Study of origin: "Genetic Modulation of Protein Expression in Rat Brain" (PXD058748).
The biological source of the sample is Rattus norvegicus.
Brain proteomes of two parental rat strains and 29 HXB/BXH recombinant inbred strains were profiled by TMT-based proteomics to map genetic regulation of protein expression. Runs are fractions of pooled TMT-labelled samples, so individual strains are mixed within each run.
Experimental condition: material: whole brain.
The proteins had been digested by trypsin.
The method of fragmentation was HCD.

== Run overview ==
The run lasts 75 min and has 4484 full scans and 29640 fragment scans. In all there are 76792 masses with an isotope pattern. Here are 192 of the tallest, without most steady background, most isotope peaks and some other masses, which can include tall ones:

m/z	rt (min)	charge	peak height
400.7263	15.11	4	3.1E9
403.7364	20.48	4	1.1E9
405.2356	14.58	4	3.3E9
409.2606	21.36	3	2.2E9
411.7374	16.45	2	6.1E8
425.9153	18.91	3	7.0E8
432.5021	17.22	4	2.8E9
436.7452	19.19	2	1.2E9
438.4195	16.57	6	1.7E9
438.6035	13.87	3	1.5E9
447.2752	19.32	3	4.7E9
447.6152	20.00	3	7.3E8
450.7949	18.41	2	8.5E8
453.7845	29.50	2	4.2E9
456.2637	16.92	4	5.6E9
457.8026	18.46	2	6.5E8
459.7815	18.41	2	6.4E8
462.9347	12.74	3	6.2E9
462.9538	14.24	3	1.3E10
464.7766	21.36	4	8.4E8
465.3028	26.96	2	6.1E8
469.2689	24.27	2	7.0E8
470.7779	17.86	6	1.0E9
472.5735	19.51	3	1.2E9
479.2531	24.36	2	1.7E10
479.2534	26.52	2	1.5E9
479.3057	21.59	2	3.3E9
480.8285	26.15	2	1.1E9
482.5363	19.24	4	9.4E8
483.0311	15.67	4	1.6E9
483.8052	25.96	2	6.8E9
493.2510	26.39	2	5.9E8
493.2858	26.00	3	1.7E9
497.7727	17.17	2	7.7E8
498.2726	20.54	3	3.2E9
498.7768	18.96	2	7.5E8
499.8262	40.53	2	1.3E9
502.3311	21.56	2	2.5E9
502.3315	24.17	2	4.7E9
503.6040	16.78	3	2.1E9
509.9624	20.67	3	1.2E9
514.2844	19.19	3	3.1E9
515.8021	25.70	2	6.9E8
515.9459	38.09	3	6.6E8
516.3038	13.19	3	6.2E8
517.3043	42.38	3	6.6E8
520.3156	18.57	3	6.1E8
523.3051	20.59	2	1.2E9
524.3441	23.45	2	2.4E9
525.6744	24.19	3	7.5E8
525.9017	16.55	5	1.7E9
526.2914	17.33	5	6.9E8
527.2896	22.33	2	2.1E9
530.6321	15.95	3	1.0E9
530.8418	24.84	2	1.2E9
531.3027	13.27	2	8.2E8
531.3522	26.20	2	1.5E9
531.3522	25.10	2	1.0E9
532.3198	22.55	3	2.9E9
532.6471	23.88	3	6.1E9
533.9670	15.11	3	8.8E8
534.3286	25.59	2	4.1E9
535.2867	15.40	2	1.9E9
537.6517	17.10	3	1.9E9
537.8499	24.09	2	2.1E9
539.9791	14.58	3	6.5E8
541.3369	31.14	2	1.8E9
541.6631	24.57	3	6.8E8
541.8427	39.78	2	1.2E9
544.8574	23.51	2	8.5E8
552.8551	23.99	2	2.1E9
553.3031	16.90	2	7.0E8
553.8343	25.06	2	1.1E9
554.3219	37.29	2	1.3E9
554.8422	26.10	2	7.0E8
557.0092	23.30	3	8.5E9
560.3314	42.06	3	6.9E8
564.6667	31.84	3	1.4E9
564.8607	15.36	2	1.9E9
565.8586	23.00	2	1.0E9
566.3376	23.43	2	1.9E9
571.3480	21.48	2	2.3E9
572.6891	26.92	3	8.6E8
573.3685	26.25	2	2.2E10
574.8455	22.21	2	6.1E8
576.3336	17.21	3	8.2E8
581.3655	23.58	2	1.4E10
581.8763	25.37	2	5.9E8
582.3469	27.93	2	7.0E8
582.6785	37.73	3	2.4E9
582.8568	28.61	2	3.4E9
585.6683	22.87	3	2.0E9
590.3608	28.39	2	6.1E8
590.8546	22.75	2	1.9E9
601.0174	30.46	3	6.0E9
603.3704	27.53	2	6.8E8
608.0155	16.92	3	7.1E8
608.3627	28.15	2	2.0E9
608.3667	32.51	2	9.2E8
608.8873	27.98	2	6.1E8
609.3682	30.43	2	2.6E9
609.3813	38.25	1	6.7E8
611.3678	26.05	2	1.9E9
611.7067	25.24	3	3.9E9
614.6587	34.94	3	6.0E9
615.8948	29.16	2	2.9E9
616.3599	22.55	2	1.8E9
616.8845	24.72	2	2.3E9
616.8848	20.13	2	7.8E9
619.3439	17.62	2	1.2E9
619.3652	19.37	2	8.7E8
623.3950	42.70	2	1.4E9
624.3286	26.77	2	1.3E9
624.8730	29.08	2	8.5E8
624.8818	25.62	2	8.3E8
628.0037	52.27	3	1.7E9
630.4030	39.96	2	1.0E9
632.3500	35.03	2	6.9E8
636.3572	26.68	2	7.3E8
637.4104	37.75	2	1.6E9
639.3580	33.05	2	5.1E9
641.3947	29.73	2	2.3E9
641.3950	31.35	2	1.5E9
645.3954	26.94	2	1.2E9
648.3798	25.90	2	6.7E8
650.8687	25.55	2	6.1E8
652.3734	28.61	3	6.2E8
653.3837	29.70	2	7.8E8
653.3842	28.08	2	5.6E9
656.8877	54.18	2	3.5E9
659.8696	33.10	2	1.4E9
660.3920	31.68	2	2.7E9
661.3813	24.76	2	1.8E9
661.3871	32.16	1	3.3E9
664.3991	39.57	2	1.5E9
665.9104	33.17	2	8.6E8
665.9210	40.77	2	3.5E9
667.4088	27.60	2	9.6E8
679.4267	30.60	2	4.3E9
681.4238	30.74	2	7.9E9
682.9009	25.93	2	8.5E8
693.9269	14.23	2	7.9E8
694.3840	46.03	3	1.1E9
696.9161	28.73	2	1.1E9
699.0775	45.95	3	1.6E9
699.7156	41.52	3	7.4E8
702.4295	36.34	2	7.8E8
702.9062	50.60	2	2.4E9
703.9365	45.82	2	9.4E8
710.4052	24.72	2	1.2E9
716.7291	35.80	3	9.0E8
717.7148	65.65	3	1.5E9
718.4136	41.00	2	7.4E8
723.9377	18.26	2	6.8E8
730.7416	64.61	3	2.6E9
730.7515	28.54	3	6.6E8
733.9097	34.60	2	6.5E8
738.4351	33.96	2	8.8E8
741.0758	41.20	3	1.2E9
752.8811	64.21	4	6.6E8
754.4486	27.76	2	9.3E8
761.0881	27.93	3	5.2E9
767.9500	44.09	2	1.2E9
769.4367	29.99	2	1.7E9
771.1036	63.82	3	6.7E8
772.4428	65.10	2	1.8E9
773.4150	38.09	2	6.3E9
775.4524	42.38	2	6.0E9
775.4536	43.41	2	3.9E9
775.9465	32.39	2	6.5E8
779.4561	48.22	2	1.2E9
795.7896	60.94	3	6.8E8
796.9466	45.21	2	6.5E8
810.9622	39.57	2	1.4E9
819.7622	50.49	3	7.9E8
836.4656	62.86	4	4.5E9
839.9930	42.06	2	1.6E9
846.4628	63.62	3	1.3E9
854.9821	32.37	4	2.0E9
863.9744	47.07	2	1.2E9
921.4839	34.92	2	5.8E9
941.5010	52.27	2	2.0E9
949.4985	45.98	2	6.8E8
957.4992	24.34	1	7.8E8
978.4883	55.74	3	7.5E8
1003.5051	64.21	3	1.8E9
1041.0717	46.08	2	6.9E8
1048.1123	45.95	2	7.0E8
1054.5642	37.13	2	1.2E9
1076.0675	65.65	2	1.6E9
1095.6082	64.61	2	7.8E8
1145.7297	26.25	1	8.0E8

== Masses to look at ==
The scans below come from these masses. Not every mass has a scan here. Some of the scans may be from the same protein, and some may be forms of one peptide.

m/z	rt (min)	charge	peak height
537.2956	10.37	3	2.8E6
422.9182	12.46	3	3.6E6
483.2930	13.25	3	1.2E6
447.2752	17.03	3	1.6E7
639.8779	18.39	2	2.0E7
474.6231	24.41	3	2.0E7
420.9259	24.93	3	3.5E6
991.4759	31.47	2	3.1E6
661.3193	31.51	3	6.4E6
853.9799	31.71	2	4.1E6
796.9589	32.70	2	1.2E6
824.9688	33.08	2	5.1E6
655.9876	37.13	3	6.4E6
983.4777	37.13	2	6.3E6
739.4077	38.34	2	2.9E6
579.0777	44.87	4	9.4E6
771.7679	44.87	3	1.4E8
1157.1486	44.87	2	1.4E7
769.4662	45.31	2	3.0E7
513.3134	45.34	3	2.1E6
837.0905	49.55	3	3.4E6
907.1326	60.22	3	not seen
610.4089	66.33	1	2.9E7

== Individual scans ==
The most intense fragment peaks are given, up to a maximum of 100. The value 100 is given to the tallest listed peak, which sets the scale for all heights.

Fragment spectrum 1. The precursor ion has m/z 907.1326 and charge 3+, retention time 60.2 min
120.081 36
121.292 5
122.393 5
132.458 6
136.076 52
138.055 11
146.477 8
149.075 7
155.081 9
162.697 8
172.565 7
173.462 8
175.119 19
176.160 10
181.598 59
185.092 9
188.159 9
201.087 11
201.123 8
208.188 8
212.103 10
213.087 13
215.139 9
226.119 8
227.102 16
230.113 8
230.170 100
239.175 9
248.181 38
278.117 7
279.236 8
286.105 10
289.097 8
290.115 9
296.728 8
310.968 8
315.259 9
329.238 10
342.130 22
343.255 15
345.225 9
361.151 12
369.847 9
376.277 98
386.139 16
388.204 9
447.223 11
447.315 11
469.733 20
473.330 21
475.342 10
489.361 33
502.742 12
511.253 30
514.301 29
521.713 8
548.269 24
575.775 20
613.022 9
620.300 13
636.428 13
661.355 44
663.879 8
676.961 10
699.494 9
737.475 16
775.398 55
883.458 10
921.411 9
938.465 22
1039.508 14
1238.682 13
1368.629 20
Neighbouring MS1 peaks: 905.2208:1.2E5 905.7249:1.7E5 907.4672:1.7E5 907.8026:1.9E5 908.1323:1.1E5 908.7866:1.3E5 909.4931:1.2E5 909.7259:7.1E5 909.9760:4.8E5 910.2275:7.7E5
Fragment annotation: 120.081 immonium F | 136.076 immonium Y | 230.170 intact tag | 376.277 y1 | 447.223 b2 | 489.361 y2 | 548.269 b3 | 636.428 y3 | 661.355 b4 | 737.475 y4 | 775.398 b5 | 938.465 b6 | 1039.508 b7 | 1238.682 y9 | 1368.629 b10
Candidate peptides: {"(+229.16)-GC(+57.02)TINYTEAEIAAAC(+57.02)QTFLK(+229.16)": "high, 99%"}

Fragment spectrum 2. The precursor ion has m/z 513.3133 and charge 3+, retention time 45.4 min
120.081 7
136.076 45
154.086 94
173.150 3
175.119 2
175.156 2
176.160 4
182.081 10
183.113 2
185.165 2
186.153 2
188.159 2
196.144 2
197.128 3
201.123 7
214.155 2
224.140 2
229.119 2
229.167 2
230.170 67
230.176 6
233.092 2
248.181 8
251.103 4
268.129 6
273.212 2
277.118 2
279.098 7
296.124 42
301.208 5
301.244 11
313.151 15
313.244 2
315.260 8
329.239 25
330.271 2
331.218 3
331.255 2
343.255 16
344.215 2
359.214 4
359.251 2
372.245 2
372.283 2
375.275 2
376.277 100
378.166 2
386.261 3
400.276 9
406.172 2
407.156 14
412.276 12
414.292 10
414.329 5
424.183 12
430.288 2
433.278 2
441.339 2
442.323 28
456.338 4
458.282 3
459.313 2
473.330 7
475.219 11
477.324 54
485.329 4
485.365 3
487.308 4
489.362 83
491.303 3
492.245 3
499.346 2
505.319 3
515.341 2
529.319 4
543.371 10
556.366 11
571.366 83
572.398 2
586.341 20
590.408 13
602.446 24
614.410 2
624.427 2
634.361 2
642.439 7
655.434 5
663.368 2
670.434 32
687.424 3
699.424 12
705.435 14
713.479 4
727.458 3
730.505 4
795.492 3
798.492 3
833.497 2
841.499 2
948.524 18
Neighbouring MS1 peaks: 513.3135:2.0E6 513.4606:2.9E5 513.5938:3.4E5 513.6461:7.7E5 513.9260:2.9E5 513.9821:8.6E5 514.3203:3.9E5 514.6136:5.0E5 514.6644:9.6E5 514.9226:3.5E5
Fragment annotation: 136.076 immonium Y | 201.123 internal EV-28 | 229.119 internal EV | 230.170 intact tag | 251.103 internal YD-28 | 279.098 internal YD | 301.244 a1 | 329.239 b1 | 344.215 y4-18^2+ | 359.251 y1-17 | 376.277 y1 | 378.166 internal VYD | 414.329 a2 | 442.323 b2 | 459.313 y2-18 | 477.324 y2 | 543.371 a3 | 571.366 b3 | 572.398 y3-18 | 590.408 y3 | 642.439 a4 | 670.434 b4 | 687.424 y4-18 | 705.435 y4 | 833.497 b5 | 948.524 b6
Candidate peptides: {"(+229.16)-VIEVYDLTK(+229.16)": "high, 99%"}

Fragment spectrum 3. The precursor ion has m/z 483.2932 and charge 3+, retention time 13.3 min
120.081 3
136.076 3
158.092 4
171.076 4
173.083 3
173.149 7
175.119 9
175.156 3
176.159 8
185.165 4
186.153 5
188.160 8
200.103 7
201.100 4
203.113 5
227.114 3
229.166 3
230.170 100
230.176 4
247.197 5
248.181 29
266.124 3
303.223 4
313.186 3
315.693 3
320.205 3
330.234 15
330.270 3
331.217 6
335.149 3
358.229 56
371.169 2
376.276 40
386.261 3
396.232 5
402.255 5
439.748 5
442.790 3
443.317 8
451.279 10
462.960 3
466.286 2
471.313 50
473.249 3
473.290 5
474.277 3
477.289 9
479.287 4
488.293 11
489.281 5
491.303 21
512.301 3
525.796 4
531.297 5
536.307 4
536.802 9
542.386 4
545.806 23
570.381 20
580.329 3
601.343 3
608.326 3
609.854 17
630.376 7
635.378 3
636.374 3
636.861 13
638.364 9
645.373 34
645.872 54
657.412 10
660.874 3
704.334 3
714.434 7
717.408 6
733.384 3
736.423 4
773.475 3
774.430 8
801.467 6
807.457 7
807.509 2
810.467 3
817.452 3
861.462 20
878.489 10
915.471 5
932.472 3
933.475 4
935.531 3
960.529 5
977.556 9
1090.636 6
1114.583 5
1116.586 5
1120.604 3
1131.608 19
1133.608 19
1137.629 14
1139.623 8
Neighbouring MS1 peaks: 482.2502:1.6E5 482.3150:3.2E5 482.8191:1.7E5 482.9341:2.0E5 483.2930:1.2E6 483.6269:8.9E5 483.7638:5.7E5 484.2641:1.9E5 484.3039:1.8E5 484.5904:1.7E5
Fragment annotation: 230.170 intact tag | 315.693 y3-17^2+ | 330.234 a1 | 358.229 b1 | 376.276 y1 | 396.232 y5^2+ | 439.748 y6^2+ | 443.317 a2 | 471.313 b2 | 473.290 y2-18 | 474.277 y2-17 | 477.289 prec-18^3+ | 479.287 b7^2+ | 489.281 y7^2+ | 491.303 y2 | 536.802 b8^2+ | 542.386 a3 | 570.381 b3 | 630.376 y3-17 | 657.412 b4 | 714.434 b5 | 717.408 y4-17 | 773.475 a6 | 774.430 y5-17 | 801.467 b6 | 861.462 y6-17 | 878.489 y6 | 960.529 y7-17 | 977.556 y7 | 1090.636 y8
Candidate peptides: {"(+229.16)-QIVSGSRDK(+229.16)": "high, 99%"}

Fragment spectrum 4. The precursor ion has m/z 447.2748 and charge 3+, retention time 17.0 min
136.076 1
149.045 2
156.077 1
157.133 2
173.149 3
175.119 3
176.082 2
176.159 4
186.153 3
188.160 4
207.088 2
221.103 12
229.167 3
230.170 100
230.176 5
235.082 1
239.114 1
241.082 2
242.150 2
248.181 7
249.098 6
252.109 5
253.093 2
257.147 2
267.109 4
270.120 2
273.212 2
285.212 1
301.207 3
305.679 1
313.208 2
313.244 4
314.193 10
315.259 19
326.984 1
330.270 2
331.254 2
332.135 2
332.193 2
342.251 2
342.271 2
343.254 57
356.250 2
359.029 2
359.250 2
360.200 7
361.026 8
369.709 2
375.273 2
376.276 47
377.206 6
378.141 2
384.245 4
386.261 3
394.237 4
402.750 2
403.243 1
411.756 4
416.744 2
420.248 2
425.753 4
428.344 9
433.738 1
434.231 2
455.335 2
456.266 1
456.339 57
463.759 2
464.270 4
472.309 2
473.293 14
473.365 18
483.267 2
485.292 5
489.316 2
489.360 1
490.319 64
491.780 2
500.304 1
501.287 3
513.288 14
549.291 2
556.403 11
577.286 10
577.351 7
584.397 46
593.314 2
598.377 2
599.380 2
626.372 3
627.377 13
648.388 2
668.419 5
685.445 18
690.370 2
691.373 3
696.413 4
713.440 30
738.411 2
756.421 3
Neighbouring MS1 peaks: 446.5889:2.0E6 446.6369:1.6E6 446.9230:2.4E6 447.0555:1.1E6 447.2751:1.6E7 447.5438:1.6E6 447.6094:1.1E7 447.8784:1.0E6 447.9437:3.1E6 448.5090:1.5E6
Fragment annotation: 230.170 intact tag | 239.114 internal EH-28 | 242.150 internal LQ | 249.098 internal EH-18 | 252.109 internal HN | 267.109 internal EH | 305.679 y3-17^2+ | 314.193 y3^2+ | 315.259 a1 | 343.254 b1 | 359.250 y1-17 | 369.709 y4-18^2+ | 376.276 y1 | 416.744 b5-18^2+ | 425.753 b5^2+ | 428.344 a2 | 433.738 y5-18^2+ | 434.231 y5-17^2+ | 456.339 b2 | 472.309 y2-18 | 473.293 y2-17 | 490.319 y2 | 556.403 a3 | 584.397 b3 | 627.377 y3 | 685.445 a4 | 696.413 b4-17 | 713.440 b4 | 738.411 y4-18 | 756.421 y4
Candidate peptides: {"(+229.16)-LLQEHNK(+229.16)": "high, 98%"}

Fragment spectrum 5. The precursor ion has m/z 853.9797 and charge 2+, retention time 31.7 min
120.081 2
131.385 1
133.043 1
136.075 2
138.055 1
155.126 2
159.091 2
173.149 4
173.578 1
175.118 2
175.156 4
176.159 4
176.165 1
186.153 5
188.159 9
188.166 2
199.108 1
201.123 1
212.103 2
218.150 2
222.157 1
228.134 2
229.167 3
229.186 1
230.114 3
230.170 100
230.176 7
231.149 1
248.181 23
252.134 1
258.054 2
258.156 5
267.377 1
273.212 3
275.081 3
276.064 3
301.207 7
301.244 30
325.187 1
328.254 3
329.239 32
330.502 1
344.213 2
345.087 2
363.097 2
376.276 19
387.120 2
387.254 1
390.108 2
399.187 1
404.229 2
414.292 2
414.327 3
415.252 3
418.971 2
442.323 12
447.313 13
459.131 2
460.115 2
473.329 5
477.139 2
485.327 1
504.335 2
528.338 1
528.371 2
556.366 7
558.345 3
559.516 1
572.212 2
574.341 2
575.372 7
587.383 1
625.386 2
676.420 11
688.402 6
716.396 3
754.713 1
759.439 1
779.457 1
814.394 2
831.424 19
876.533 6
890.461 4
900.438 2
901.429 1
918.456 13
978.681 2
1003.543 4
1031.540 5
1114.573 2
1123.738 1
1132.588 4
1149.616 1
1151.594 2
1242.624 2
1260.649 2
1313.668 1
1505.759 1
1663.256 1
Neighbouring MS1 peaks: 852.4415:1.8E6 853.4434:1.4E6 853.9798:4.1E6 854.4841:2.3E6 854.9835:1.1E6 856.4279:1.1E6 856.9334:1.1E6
Fragment annotation: 133.043 immonium C(cam) | 201.123 internal SI | 212.103 internal TQ-18 | 228.134 internal LN | 230.114 internal TQ | 230.170 intact tag | 275.081 internal NC(+57.02) | 276.064 internal C(+57.02)D | 301.244 a1 | 329.239 b1 | 345.087 internal C(+57.02)DS-18 | 363.097 internal C(+57.02)DS | 376.276 y1 | 390.108 internal NC(+57.02)D | 414.327 a2 | 442.323 b2 | 447.313 y2 | 477.139 internal NC(+57.02)DS | 528.371 a3 | 556.366 b3 | 558.345 y3-17 | 575.372 y3 | 676.420 y4 | 688.402 a4 | 716.396 b4 | 814.394 b5-17 | 831.424 b5 | 876.533 y6 | 890.461 a6 | 900.438 b6-18 | 901.429 b6-17 | 918.456 b6 | 1003.543 a7 | 1031.540 b7 | 1114.573 b8-18 | 1132.588 b8 | 1151.594 y8 | 1260.649 b9 | 1313.668 b10-18
Candidate peptides: {"(+229.16)-VLNC(+57.02)DSITQAK(+229.16)": "high, 99%"}

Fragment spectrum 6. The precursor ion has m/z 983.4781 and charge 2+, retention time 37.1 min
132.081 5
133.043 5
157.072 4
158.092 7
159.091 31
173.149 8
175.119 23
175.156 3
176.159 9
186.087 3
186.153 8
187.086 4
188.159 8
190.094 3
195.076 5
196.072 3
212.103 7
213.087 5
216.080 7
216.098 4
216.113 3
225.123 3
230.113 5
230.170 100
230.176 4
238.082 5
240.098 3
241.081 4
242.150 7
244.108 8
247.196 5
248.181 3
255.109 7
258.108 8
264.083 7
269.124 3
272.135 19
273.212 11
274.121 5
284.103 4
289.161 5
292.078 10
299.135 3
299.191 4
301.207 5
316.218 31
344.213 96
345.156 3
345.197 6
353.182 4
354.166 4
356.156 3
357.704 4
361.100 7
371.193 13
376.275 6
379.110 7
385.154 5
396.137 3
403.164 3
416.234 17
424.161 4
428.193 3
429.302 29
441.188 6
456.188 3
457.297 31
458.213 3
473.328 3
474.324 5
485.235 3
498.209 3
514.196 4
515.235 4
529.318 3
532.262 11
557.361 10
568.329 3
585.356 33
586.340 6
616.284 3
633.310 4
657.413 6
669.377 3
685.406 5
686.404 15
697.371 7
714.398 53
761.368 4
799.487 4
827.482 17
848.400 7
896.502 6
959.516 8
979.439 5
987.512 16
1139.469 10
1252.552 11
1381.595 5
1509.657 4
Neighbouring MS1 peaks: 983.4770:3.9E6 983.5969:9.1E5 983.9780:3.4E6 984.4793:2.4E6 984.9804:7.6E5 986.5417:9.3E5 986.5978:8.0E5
Fragment annotation: 133.043 immonium C(cam) | 158.092 y1-17 | 159.091 immonium W | 175.119 y1 | 212.103 internal QT-18 | 216.098 internal SQ | 216.113 internal GW-28 | 230.113 internal QT | 230.170 intact tag | 240.098 internal QE-18 | 242.150 internal IQ | 244.108 internal GW | 258.108 internal QE | 264.083 internal C(+57.02)M-28 | 272.135 y2-17 | 274.121 internal IC(+57.02) | 289.161 y2 | 292.078 internal C(+57.02)M | 316.218 a1 | 344.213 b1 | 345.156 internal TGW | 353.182 internal IQE-18 | 361.100 internal C(+57.02)MS-18 | 371.193 internal IQE | 379.110 internal C(+57.02)MS | 385.154 internal EIC(+57.02)-18 | 403.164 internal EIC(+57.02) | 429.302 a2 | 457.297 b2 | 458.213 y3-17 | 515.235 y4-17 | 532.262 y4 | 557.361 a3 | 568.329 b3-17 | 585.356 b3 | 616.284 y5-17 | 633.310 y5 | 686.404 a4 | 697.371 b4-17 | 714.398 b4 | 761.368 y6 | 799.487 a5 | 827.482 b5 | 848.400 y7 | 959.516 a6 | 979.439 y8 | 987.512 b6 | 1139.469 y9 | 1252.552 y10 | 1381.595 y11 | 1509.657 y12
Candidate peptides: {"(+229.16)-NIQEIC(+57.02)MSQTGWNR": "high, 99%"}

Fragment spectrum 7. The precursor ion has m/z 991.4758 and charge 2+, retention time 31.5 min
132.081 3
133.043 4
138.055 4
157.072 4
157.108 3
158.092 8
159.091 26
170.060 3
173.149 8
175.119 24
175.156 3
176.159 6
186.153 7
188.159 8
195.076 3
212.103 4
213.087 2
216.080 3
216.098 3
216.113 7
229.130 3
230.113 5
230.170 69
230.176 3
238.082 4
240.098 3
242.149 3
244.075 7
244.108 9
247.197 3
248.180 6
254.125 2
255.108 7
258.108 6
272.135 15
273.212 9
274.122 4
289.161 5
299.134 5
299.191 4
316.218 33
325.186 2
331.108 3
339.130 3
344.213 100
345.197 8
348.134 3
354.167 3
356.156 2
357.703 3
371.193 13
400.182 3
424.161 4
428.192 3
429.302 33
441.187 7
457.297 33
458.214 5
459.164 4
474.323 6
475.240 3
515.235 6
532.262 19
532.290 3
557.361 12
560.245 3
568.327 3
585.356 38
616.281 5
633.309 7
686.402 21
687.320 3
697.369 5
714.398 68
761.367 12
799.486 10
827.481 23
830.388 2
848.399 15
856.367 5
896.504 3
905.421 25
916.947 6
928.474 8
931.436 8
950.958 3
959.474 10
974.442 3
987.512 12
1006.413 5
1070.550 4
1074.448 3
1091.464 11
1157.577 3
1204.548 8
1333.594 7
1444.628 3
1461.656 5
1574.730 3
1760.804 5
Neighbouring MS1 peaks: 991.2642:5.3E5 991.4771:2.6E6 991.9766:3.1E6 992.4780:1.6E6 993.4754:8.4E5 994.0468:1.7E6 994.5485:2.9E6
Relative to scan 6, the neutral mass is about 16.00 Da heavier. Shared peaks include that scan's b5, b6, y1, y2, y4, y5, y6 and y7.
Fragment annotation: 133.043 immonium C(cam) | 157.108 y1-18 | 158.092 y1-17 | 159.091 immonium W | 175.119 y1 | 212.103 internal QT-18 | 216.098 internal SQ | 216.113 internal GW-28 | 230.113 internal QT | 230.170 intact tag | 240.098 internal QE-18 | 242.149 internal IQ | 244.108 internal GW | 258.108 internal QE | 272.135 y2-17 | 274.122 internal IC(+57.02) | 289.161 y2 | 316.218 a1 | 344.213 b1 | 371.193 internal IQE | 429.302 a2 | 457.297 b2 | 458.214 y3-17 | 475.240 y3 | 515.235 y4-17 | 532.262 y4 | 557.361 a3 | 568.327 b3-17 | 585.356 b3 | 616.281 y5-17 | 633.309 y5 | 686.402 a4 | 697.369 b4-17 | 714.398 b4 | 761.367 y6 | 799.486 a5 | 827.481 b5 | 830.388 y7-18 | 848.399 y7 | 931.436 y8-64 | 959.474 prec-64^2+ | 987.512 b6 | 1070.550 b7-64 | 1091.464 y9-64 | 1157.577 b8-64 | 1204.548 b8-17 | 1333.594 y11-64 | 1461.656 y12-64 | 1574.730 y13-64
Candidate peptides: {"(+229.16)-NIQEIC(+57.02)M(+15.99)SQTGWNR": "high, 99%"}

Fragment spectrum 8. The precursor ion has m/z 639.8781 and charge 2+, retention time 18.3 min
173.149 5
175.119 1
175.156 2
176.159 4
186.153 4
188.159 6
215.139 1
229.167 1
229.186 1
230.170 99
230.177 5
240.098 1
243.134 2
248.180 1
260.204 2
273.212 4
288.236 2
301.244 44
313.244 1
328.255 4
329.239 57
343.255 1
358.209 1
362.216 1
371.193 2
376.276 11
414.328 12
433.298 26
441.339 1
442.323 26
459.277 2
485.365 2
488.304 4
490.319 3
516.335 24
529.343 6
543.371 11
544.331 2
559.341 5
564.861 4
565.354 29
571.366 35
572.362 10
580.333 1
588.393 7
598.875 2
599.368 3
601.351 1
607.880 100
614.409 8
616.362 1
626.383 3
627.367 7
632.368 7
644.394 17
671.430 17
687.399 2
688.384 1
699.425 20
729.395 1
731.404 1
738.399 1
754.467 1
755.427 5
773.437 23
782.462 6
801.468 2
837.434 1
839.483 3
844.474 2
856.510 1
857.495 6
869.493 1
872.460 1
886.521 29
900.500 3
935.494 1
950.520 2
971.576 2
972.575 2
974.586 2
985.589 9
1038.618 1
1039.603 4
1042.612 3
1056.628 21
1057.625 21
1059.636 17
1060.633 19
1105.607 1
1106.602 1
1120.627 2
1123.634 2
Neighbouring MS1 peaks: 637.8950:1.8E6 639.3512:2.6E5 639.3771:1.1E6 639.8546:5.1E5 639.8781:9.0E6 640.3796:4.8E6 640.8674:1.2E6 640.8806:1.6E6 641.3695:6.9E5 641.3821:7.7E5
Fragment annotation: 230.170 intact tag | 301.244 a1 | 329.239 b1 | 371.193 internal IEQ | 376.276 y1 | 414.328 a2 | 433.298 y2 | 442.323 b2 | 516.335 y3-64 | 543.371 a3 | 571.366 b3 | 580.333 y3 | 607.880 prec-64^2+ | 644.394 y4-64 | 671.430 a4 | 699.425 b4 | 773.437 y5-64 | 782.462 b5-64 | 837.434 y5 | 839.483 b6-64 | 886.521 y6-64 | 950.520 y6
Candidate peptides: {"(+229.16)-VIEQM(+15.99)GK(+229.16)": "high, 99%"}

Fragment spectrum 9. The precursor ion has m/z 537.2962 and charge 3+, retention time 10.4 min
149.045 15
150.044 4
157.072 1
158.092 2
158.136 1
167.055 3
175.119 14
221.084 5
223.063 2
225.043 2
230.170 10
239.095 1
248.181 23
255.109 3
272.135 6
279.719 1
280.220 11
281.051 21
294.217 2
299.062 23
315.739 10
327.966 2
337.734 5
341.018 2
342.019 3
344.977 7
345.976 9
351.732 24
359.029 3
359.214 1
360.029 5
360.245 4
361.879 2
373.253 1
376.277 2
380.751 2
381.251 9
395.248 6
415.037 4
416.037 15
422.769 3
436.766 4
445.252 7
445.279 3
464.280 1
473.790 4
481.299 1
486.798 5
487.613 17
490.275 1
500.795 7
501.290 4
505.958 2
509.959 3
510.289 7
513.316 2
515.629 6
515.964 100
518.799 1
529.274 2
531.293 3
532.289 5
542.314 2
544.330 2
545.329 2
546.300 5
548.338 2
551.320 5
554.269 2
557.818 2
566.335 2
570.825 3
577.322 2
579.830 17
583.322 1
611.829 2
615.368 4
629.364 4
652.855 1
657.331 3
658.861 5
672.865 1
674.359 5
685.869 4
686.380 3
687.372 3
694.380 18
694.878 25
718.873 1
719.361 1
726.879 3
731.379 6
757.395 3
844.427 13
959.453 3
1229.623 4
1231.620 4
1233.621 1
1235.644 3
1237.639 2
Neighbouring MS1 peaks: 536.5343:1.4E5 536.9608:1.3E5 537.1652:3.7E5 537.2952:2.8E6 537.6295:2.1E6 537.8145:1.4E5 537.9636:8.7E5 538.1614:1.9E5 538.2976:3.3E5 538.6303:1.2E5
Fragment annotation: 158.092 y1-17 | 175.119 y1 | 230.170 intact tag | 272.135 y2-17 | 294.217 b1^2+ | 351.732 b2^2+ | 395.248 b3^2+ | 445.252 y4 | 515.964 prec-64^3+ | 529.274 y5-17 | 531.293 prec-18^3+ | 546.300 y5 | 583.322 b6^2+ | 611.829 b7^2+ | 652.855 b8-17^2+ | 657.331 y6-17 | 674.359 y6 | 757.395 y7-64 | 844.427 y8-64 | 959.453 y9-64
Candidate peptides: {"(+229.16)-K(+229.16)DSM(+15.99)QTGVNR": "fairly high, 90%"}

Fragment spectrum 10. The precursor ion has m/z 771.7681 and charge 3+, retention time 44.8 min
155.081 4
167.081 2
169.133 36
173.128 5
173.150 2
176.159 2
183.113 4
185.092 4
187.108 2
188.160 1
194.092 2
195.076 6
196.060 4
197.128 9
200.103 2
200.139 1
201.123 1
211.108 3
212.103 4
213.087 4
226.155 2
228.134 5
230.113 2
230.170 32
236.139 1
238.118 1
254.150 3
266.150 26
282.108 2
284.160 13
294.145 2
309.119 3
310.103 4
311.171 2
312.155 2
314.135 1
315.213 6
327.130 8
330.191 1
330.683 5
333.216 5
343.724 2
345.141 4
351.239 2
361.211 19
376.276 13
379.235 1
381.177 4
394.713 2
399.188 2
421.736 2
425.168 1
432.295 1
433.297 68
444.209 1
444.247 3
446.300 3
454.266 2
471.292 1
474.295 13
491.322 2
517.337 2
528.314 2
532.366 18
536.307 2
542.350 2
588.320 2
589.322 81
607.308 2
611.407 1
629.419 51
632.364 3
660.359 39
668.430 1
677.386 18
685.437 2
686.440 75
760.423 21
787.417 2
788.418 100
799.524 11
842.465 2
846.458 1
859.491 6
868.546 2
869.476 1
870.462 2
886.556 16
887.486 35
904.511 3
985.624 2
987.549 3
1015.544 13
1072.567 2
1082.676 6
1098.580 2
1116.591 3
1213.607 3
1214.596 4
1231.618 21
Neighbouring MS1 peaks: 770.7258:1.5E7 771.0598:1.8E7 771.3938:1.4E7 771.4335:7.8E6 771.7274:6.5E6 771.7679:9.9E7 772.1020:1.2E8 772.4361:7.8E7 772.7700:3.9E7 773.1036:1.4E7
Fragment annotation: 155.081 internal GP | 169.133 internal PV-28 | 173.128 internal SI-28 | 183.113 internal SI-18 | 185.092 internal DP-28 | 187.108 internal VS | 197.128 internal PV | 200.103 internal AQ | 200.139 internal QV-28 | 201.123 internal SI | 212.103 internal QT-18 | 213.087 internal DP | 228.134 internal QV | 230.113 internal QT | 230.170 intact tag | 254.150 internal GPV | 266.150 internal PVS-18 | 284.160 internal PVS | 311.171 internal GPVG | 312.155 internal DPV | 314.135 internal TDP | 315.213 y4^2+ | 327.130 internal QTD-18 | 333.216 a1 | 343.724 y5^2+ | 345.141 internal QTD | 361.211 b1 | 376.276 y1 | 399.188 internal DPVS | 433.297 y2 | 444.209 internal VQTD | 446.300 a2 | 454.266 internal PVSIG | 474.295 b2 | 532.366 y3 | 589.322 b3 | 611.407 y4-18 | 629.419 y4 | 632.364 a4 | 660.359 b4 | 686.440 y5 | 760.423 a5 | 788.418 b5 | 799.524 y6 | 859.491 a6 | 868.546 y7-18 | 869.476 b6-18 | 870.462 b6-17 | 886.556 y7 | 887.486 b6 | 985.624 y8 | 987.549 a7 | 1015.544 b7 | 1082.676 y9 | 1098.580 b8-18 | 1116.591 b8 | 1213.607 b9-18 | 1214.596 b9-17 | 1231.618 b9
Candidate peptides: {"(+229.16)-MLDAQVQTDPVSIGPVGK(+229.16)": "high, 99%"}

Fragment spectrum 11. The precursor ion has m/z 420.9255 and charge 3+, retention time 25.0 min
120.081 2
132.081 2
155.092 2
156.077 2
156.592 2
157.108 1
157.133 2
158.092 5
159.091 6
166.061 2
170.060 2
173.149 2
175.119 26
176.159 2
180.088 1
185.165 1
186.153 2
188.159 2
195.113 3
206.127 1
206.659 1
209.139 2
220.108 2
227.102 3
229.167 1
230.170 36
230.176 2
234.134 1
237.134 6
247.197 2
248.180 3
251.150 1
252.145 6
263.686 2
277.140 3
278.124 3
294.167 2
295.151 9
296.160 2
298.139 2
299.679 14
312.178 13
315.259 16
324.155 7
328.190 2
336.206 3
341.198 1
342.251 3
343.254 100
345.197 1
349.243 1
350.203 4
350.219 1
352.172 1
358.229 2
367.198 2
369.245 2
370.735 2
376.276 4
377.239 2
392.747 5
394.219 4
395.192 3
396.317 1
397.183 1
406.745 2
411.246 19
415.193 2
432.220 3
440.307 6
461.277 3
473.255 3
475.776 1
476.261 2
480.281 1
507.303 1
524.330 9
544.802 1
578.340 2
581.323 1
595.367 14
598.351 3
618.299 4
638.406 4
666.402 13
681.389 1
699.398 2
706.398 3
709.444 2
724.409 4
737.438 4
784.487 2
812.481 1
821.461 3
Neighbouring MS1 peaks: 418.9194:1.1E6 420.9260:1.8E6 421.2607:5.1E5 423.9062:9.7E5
Fragment annotation: 156.592 y2^2+ | 157.108 y1-18 | 158.092 y1-17 | 175.119 y1 | 195.113 internal PP | 206.127 y3^2+ | 209.139 internal VH-28 | 227.102 internal PE | 230.170 intact tag | 237.134 internal VH | 294.167 y2-18 | 295.151 y2-17 | 298.139 internal PEA | 312.178 y2 | 315.259 a1 | 324.155 internal PPE | 343.254 b1 | 350.219 internal LVH | 394.219 y3-17 | 395.192 internal PPEA | 411.246 y3 | 440.307 b2 | 507.303 y4-17 | 524.330 y4 | 578.340 y5-17 | 595.367 y5 | 638.406 a4 | 666.402 b4 | 706.398 y6-18 | 709.444 a5 | 724.409 y6 | 737.438 b5 | 821.461 y7
Candidate peptides: {"(+229.16)-LPPEALVHR": "high, 99%"}

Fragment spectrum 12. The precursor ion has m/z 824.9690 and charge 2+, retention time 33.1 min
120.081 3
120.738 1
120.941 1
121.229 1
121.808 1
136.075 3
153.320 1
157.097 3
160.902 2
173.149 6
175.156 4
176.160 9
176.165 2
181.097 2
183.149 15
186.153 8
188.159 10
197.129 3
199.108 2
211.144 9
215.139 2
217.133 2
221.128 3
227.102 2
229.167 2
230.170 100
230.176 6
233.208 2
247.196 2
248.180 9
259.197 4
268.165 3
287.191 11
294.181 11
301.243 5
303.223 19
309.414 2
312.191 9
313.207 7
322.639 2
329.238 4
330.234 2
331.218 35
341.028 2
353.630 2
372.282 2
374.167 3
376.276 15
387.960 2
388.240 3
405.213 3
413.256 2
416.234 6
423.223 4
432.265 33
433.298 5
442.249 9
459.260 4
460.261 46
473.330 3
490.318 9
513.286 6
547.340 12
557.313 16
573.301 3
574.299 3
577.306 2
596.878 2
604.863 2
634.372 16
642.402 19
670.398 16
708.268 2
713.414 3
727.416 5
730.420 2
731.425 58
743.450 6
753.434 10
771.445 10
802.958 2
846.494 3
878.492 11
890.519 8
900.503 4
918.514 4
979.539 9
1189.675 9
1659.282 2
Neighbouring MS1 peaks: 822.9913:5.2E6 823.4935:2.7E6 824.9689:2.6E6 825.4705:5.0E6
Fragment annotation: 120.081 immonium F | 183.149 internal PI-28 | 197.129 internal IT-18 | 199.108 internal EP-28 | 211.144 internal PI | 215.139 internal IT | 227.102 internal EP | 230.170 intact tag | 294.181 internal PIT-18 | 303.223 a1 | 312.191 internal PIT | 331.218 b1 | 376.276 y1 | 432.265 a2 | 433.298 y2 | 442.249 b2-18 | 459.260 internal PITF | 460.261 b2 | 490.318 y3 | 547.340 y4 | 557.313 b3 | 634.372 y5 | 642.402 a4 | 670.398 b4 | 713.414 y6-18 | 731.425 y6 | 743.450 a5 | 753.434 b5-18 | 771.445 b5 | 878.492 y7 | 890.519 a6 | 900.503 b6-18 | 918.514 b6 | 979.539 y8 | 1189.675 y10
Candidate peptides: {"(+229.16)-TEPITFPSGGGK(+229.16)": "high, 99%"}

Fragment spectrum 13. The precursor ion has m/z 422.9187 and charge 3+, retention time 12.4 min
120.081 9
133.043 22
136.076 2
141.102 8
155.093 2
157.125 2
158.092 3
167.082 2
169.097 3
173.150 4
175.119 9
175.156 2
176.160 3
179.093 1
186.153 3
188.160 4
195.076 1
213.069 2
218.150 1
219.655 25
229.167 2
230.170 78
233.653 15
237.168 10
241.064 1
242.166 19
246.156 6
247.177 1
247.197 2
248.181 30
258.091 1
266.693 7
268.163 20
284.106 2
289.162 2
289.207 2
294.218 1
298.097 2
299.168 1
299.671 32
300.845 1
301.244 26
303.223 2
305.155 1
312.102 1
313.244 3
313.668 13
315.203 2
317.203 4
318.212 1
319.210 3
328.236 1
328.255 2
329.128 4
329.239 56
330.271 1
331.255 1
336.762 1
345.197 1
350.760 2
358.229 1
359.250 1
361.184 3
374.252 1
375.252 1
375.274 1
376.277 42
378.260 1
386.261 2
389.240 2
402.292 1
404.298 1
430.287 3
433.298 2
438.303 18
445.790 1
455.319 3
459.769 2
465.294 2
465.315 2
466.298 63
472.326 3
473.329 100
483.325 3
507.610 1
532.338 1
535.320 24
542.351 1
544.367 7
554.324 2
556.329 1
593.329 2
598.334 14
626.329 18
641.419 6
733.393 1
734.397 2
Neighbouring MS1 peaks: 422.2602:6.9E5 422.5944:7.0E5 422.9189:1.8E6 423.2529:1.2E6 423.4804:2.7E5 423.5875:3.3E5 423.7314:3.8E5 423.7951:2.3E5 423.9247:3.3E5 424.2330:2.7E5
Fragment annotation: 133.043 immonium C(cam) | 141.102 internal PA-28 | 169.097 internal PA | 230.170 intact tag | 233.653 b2^2+ | 237.168 y2^2+ | 258.091 internal C(+57.02)P | 298.097 internal HC(+57.02) | 301.244 a1 | 313.668 b3^2+ | 329.128 internal C(+57.02)PA | 329.239 b1 | 359.250 y1-17 | 376.277 y1 | 438.303 a2 | 455.319 y2-18 | 466.298 b2 | 473.329 y2 | 544.367 y3 | 598.334 a3 | 626.329 b3 | 641.419 y4
Candidate peptides: {"(+229.16)-VHC(+57.02)PAPK(+229.16)": "fairly high, 95%"}

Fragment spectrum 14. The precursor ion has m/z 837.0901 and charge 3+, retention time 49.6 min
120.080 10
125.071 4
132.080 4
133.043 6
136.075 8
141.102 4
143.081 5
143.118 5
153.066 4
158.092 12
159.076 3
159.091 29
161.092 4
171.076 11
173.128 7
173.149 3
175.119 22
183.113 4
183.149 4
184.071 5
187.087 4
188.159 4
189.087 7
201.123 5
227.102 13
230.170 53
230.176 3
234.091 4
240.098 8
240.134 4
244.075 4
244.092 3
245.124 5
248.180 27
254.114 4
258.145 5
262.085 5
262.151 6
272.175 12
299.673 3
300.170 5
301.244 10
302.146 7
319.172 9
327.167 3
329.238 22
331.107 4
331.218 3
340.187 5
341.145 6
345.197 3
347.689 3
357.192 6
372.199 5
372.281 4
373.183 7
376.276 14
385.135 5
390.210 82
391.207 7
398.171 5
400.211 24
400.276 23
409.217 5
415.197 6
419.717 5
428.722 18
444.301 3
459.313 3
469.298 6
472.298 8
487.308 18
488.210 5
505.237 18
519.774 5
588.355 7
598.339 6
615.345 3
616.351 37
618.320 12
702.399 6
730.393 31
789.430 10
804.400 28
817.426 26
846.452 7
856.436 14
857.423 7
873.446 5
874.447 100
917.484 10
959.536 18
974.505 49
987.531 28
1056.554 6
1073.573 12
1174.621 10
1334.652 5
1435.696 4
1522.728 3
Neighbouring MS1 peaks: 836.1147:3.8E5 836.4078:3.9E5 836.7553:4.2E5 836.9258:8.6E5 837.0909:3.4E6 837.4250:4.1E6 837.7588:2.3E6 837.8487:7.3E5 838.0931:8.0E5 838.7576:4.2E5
Fragment annotation: 133.043 immonium C(cam) | 158.092 y1-17 | 159.076 internal AS | 159.091 immonium W | 161.092 internal ST-28 | 171.076 internal ST-18 | 173.128 internal IS-28 | 175.119 y1 | 183.113 internal IS-18 | 189.087 internal ST | 201.123 internal IS | 230.170 intact tag | 234.091 internal TC(+57.02)-28 | 240.134 internal SGI-18 | 244.075 internal TC(+57.02)-18 | 244.092 internal EN | 245.124 y2-17 | 258.145 internal SGI | 262.085 internal TC(+57.02) | 262.151 y2 | 272.175 internal LW-28 | 300.170 internal LW | 301.244 a1 | 302.146 y3-17 | 319.172 y3 | 329.238 b1 | 357.192 internal GLW | 372.199 y4-18 | 372.281 a2 | 373.183 y4-17 | 390.210 y4 | 400.276 b2 | 415.197 internal WID | 459.313 a3 | 469.298 b3-18 | 487.308 b3 | 488.210 y5-17 | 505.237 y5 | 588.355 a4 | 598.339 b4-18 | 616.351 b4 | 618.320 y6 | 702.399 a5 | 730.393 b5 | 789.430 a6 | 804.400 y7 | 817.426 b6 | 846.452 a7 | 856.436 b7-18 | 857.423 b7-17 | 874.447 b7 | 917.484 y8 | 959.536 a8 | 974.505 y9 | 987.531 b8 | 1056.554 b9-18 | 1073.573 y10 | 1174.621 y11 | 1334.652 y12 | 1435.696 y13 | 1522.728 y14
Candidate peptides: {"(+229.16)-VASENSGISTC(+57.02)TVGLWIDAGSR": "high, 99%"}

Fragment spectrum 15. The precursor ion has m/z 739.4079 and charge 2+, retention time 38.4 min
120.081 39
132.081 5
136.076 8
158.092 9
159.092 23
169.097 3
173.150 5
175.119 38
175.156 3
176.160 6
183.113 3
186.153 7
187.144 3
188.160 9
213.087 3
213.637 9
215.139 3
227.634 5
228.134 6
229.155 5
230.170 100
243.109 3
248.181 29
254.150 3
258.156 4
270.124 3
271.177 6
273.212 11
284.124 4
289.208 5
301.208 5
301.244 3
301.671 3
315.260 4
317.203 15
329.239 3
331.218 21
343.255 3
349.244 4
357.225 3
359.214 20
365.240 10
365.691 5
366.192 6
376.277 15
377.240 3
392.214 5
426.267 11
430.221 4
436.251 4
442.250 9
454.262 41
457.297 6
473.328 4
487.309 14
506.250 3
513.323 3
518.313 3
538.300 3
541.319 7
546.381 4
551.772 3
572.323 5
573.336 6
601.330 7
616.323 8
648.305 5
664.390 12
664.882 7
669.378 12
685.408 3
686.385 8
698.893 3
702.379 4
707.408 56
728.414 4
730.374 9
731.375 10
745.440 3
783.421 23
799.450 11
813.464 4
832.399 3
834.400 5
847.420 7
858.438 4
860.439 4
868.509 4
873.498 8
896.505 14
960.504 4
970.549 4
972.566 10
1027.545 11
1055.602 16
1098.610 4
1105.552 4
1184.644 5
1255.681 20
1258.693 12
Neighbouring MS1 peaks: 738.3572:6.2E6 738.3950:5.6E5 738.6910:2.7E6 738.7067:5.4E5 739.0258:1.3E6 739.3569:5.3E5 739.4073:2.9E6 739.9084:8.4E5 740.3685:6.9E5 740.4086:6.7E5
Fragment annotation: 158.092 y1-17 | 175.119 y1 | 230.170 intact tag | 271.177 y2-17 | 331.218 a1 | 359.214 b1 | 442.250 b2-64 | 506.250 b2 | 518.313 y4 | 541.319 b3-64 | 669.378 b4-64 | 707.408 prec-64^2+ | 728.414 y6-17 | 745.440 y6 | 783.421 b5-64 | 847.420 b5 | 873.498 y7 | 896.505 b6-64 | 960.504 b6 | 972.566 y8 | 1027.545 b7-64 | 1055.602 y9-64
Candidate peptides: {"(+229.16)-EM(+15.99)VQNLMVLR": "fairly high, 90%"}

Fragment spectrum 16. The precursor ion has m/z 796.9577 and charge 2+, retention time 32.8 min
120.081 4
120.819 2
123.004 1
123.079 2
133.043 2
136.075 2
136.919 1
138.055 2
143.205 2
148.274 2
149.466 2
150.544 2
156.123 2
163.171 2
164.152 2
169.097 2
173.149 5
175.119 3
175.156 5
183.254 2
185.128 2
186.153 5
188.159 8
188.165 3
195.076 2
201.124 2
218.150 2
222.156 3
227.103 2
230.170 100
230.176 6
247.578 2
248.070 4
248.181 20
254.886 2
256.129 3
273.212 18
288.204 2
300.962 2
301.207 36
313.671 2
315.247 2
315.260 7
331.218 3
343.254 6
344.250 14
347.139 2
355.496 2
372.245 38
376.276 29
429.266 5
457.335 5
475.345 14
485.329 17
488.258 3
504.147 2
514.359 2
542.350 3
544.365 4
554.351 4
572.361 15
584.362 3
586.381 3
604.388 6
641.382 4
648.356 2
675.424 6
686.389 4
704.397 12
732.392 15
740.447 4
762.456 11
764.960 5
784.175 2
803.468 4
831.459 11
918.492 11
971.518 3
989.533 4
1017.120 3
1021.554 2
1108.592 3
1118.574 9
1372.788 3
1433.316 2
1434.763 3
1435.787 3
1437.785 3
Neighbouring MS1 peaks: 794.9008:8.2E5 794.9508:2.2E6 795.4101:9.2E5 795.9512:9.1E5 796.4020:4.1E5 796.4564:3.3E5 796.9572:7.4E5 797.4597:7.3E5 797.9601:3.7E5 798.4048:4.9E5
Fragment annotation: 133.043 immonium C(cam) | 185.128 internal AL | 201.124 internal LS | 230.170 intact tag | 248.070 internal SC(+57.02) | 273.212 a1 | 301.207 b1 | 344.250 a2 | 347.139 internal SC(+57.02)V | 372.245 b2 | 376.276 y1 | 457.335 a3 | 475.345 y2 | 485.329 b3 | 544.365 a4 | 554.351 b4-18 | 572.361 b4 | 586.381 y3-18 | 604.388 y3 | 675.424 y4 | 704.397 a5 | 732.392 b5 | 762.456 y5 | 803.468 a6 | 831.459 b6 | 918.492 b7 | 971.518 b8-18 | 989.533 b8 | 1021.554 y7 | 1108.592 y8 | 1118.574 b9
Candidate peptides: {"(+229.16)-AALSC(+57.02)VSAEVK(+229.16)": "high, 99%"}

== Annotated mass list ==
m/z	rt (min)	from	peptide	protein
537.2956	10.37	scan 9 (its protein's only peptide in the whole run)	(+229.16)-K(+229.16)DSM(+15.99)QTGVNR	Gprasp1 (rests on one peptide)
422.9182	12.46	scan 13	(+229.16)-VHC(+57.02)PAPK(+229.16)	Plxna3
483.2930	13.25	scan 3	(+229.16)-QIVSGSRDK(+229.16)	Rack1
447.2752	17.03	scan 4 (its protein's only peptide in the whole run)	(+229.16)-LLQEHNK(+229.16)	Optn (rests on one peptide)
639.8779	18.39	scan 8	(+229.16)-VIEQM(+15.99)GK(+229.16)	Ddx19b
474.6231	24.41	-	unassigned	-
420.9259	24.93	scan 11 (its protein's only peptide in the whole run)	(+229.16)-LPPEALVHR	Rin1 (rests on one peptide)
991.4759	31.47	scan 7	(+229.16)-NIQEIC(+57.02)M(+15.99)SQTGWNR	G6pdx
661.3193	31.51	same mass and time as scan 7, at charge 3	(+229.16)-NIQEIC(+57.02)M(+15.99)SQTGWNR	G6pdx
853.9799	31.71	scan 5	(+229.16)-VLNC(+57.02)DSITQAK(+229.16)	Plxna3
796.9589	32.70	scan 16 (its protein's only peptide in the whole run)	(+229.16)-AALSC(+57.02)VSAEVK(+229.16)	Morc3 (rests on one peptide)
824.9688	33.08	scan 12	(+229.16)-TEPITFPSGGGK(+229.16)	Strn3
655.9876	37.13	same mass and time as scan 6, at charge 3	(+229.16)-NIQEIC(+57.02)MSQTGWNR	G6pdx
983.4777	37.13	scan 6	(+229.16)-NIQEIC(+57.02)MSQTGWNR	G6pdx
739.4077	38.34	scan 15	(+229.16)-EM(+15.99)VQNLMVLR	G6pdx
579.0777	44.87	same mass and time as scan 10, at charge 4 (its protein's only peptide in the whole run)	(+229.16)-MLDAQVQTDPVSIGPVGK(+229.16)	Bcas1 (rests on one peptide)
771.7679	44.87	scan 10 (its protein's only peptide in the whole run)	(+229.16)-MLDAQVQTDPVSIGPVGK(+229.16)	Bcas1 (rests on one peptide)
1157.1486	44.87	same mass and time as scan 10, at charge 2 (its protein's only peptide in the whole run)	(+229.16)-MLDAQVQTDPVSIGPVGK(+229.16)	Bcas1 (rests on one peptide)
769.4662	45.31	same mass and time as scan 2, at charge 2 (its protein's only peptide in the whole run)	(+229.16)-VIEVYDLTK(+229.16)	Phaf1 (rests on one peptide)
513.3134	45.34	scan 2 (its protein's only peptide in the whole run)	(+229.16)-VIEVYDLTK(+229.16)	Phaf1 (rests on one peptide)
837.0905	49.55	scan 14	(+229.16)-VASENSGISTC(+57.02)TVGLWIDAGSR	Pmpcb
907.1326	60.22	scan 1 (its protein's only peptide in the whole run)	(+229.16)-GC(+57.02)TINYTEAEIAAAC(+57.02)QTFLK(+229.16)	Fto (rests on one peptide)
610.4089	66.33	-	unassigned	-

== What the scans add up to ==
- Scans 5 and 13: 2 peptides of Plexin-A3 (Plxna3, D3ZPX4). These scans cover residues 819-825 and 1498-1508 of its 1872 residues.
- Scans 6, 7 and 15: 2 peptides of Glucose-6-phosphate 1-dehydrogenase (G6pdx, P05370). These scans cover residues 153-166 and 206-215 of its 515 residues.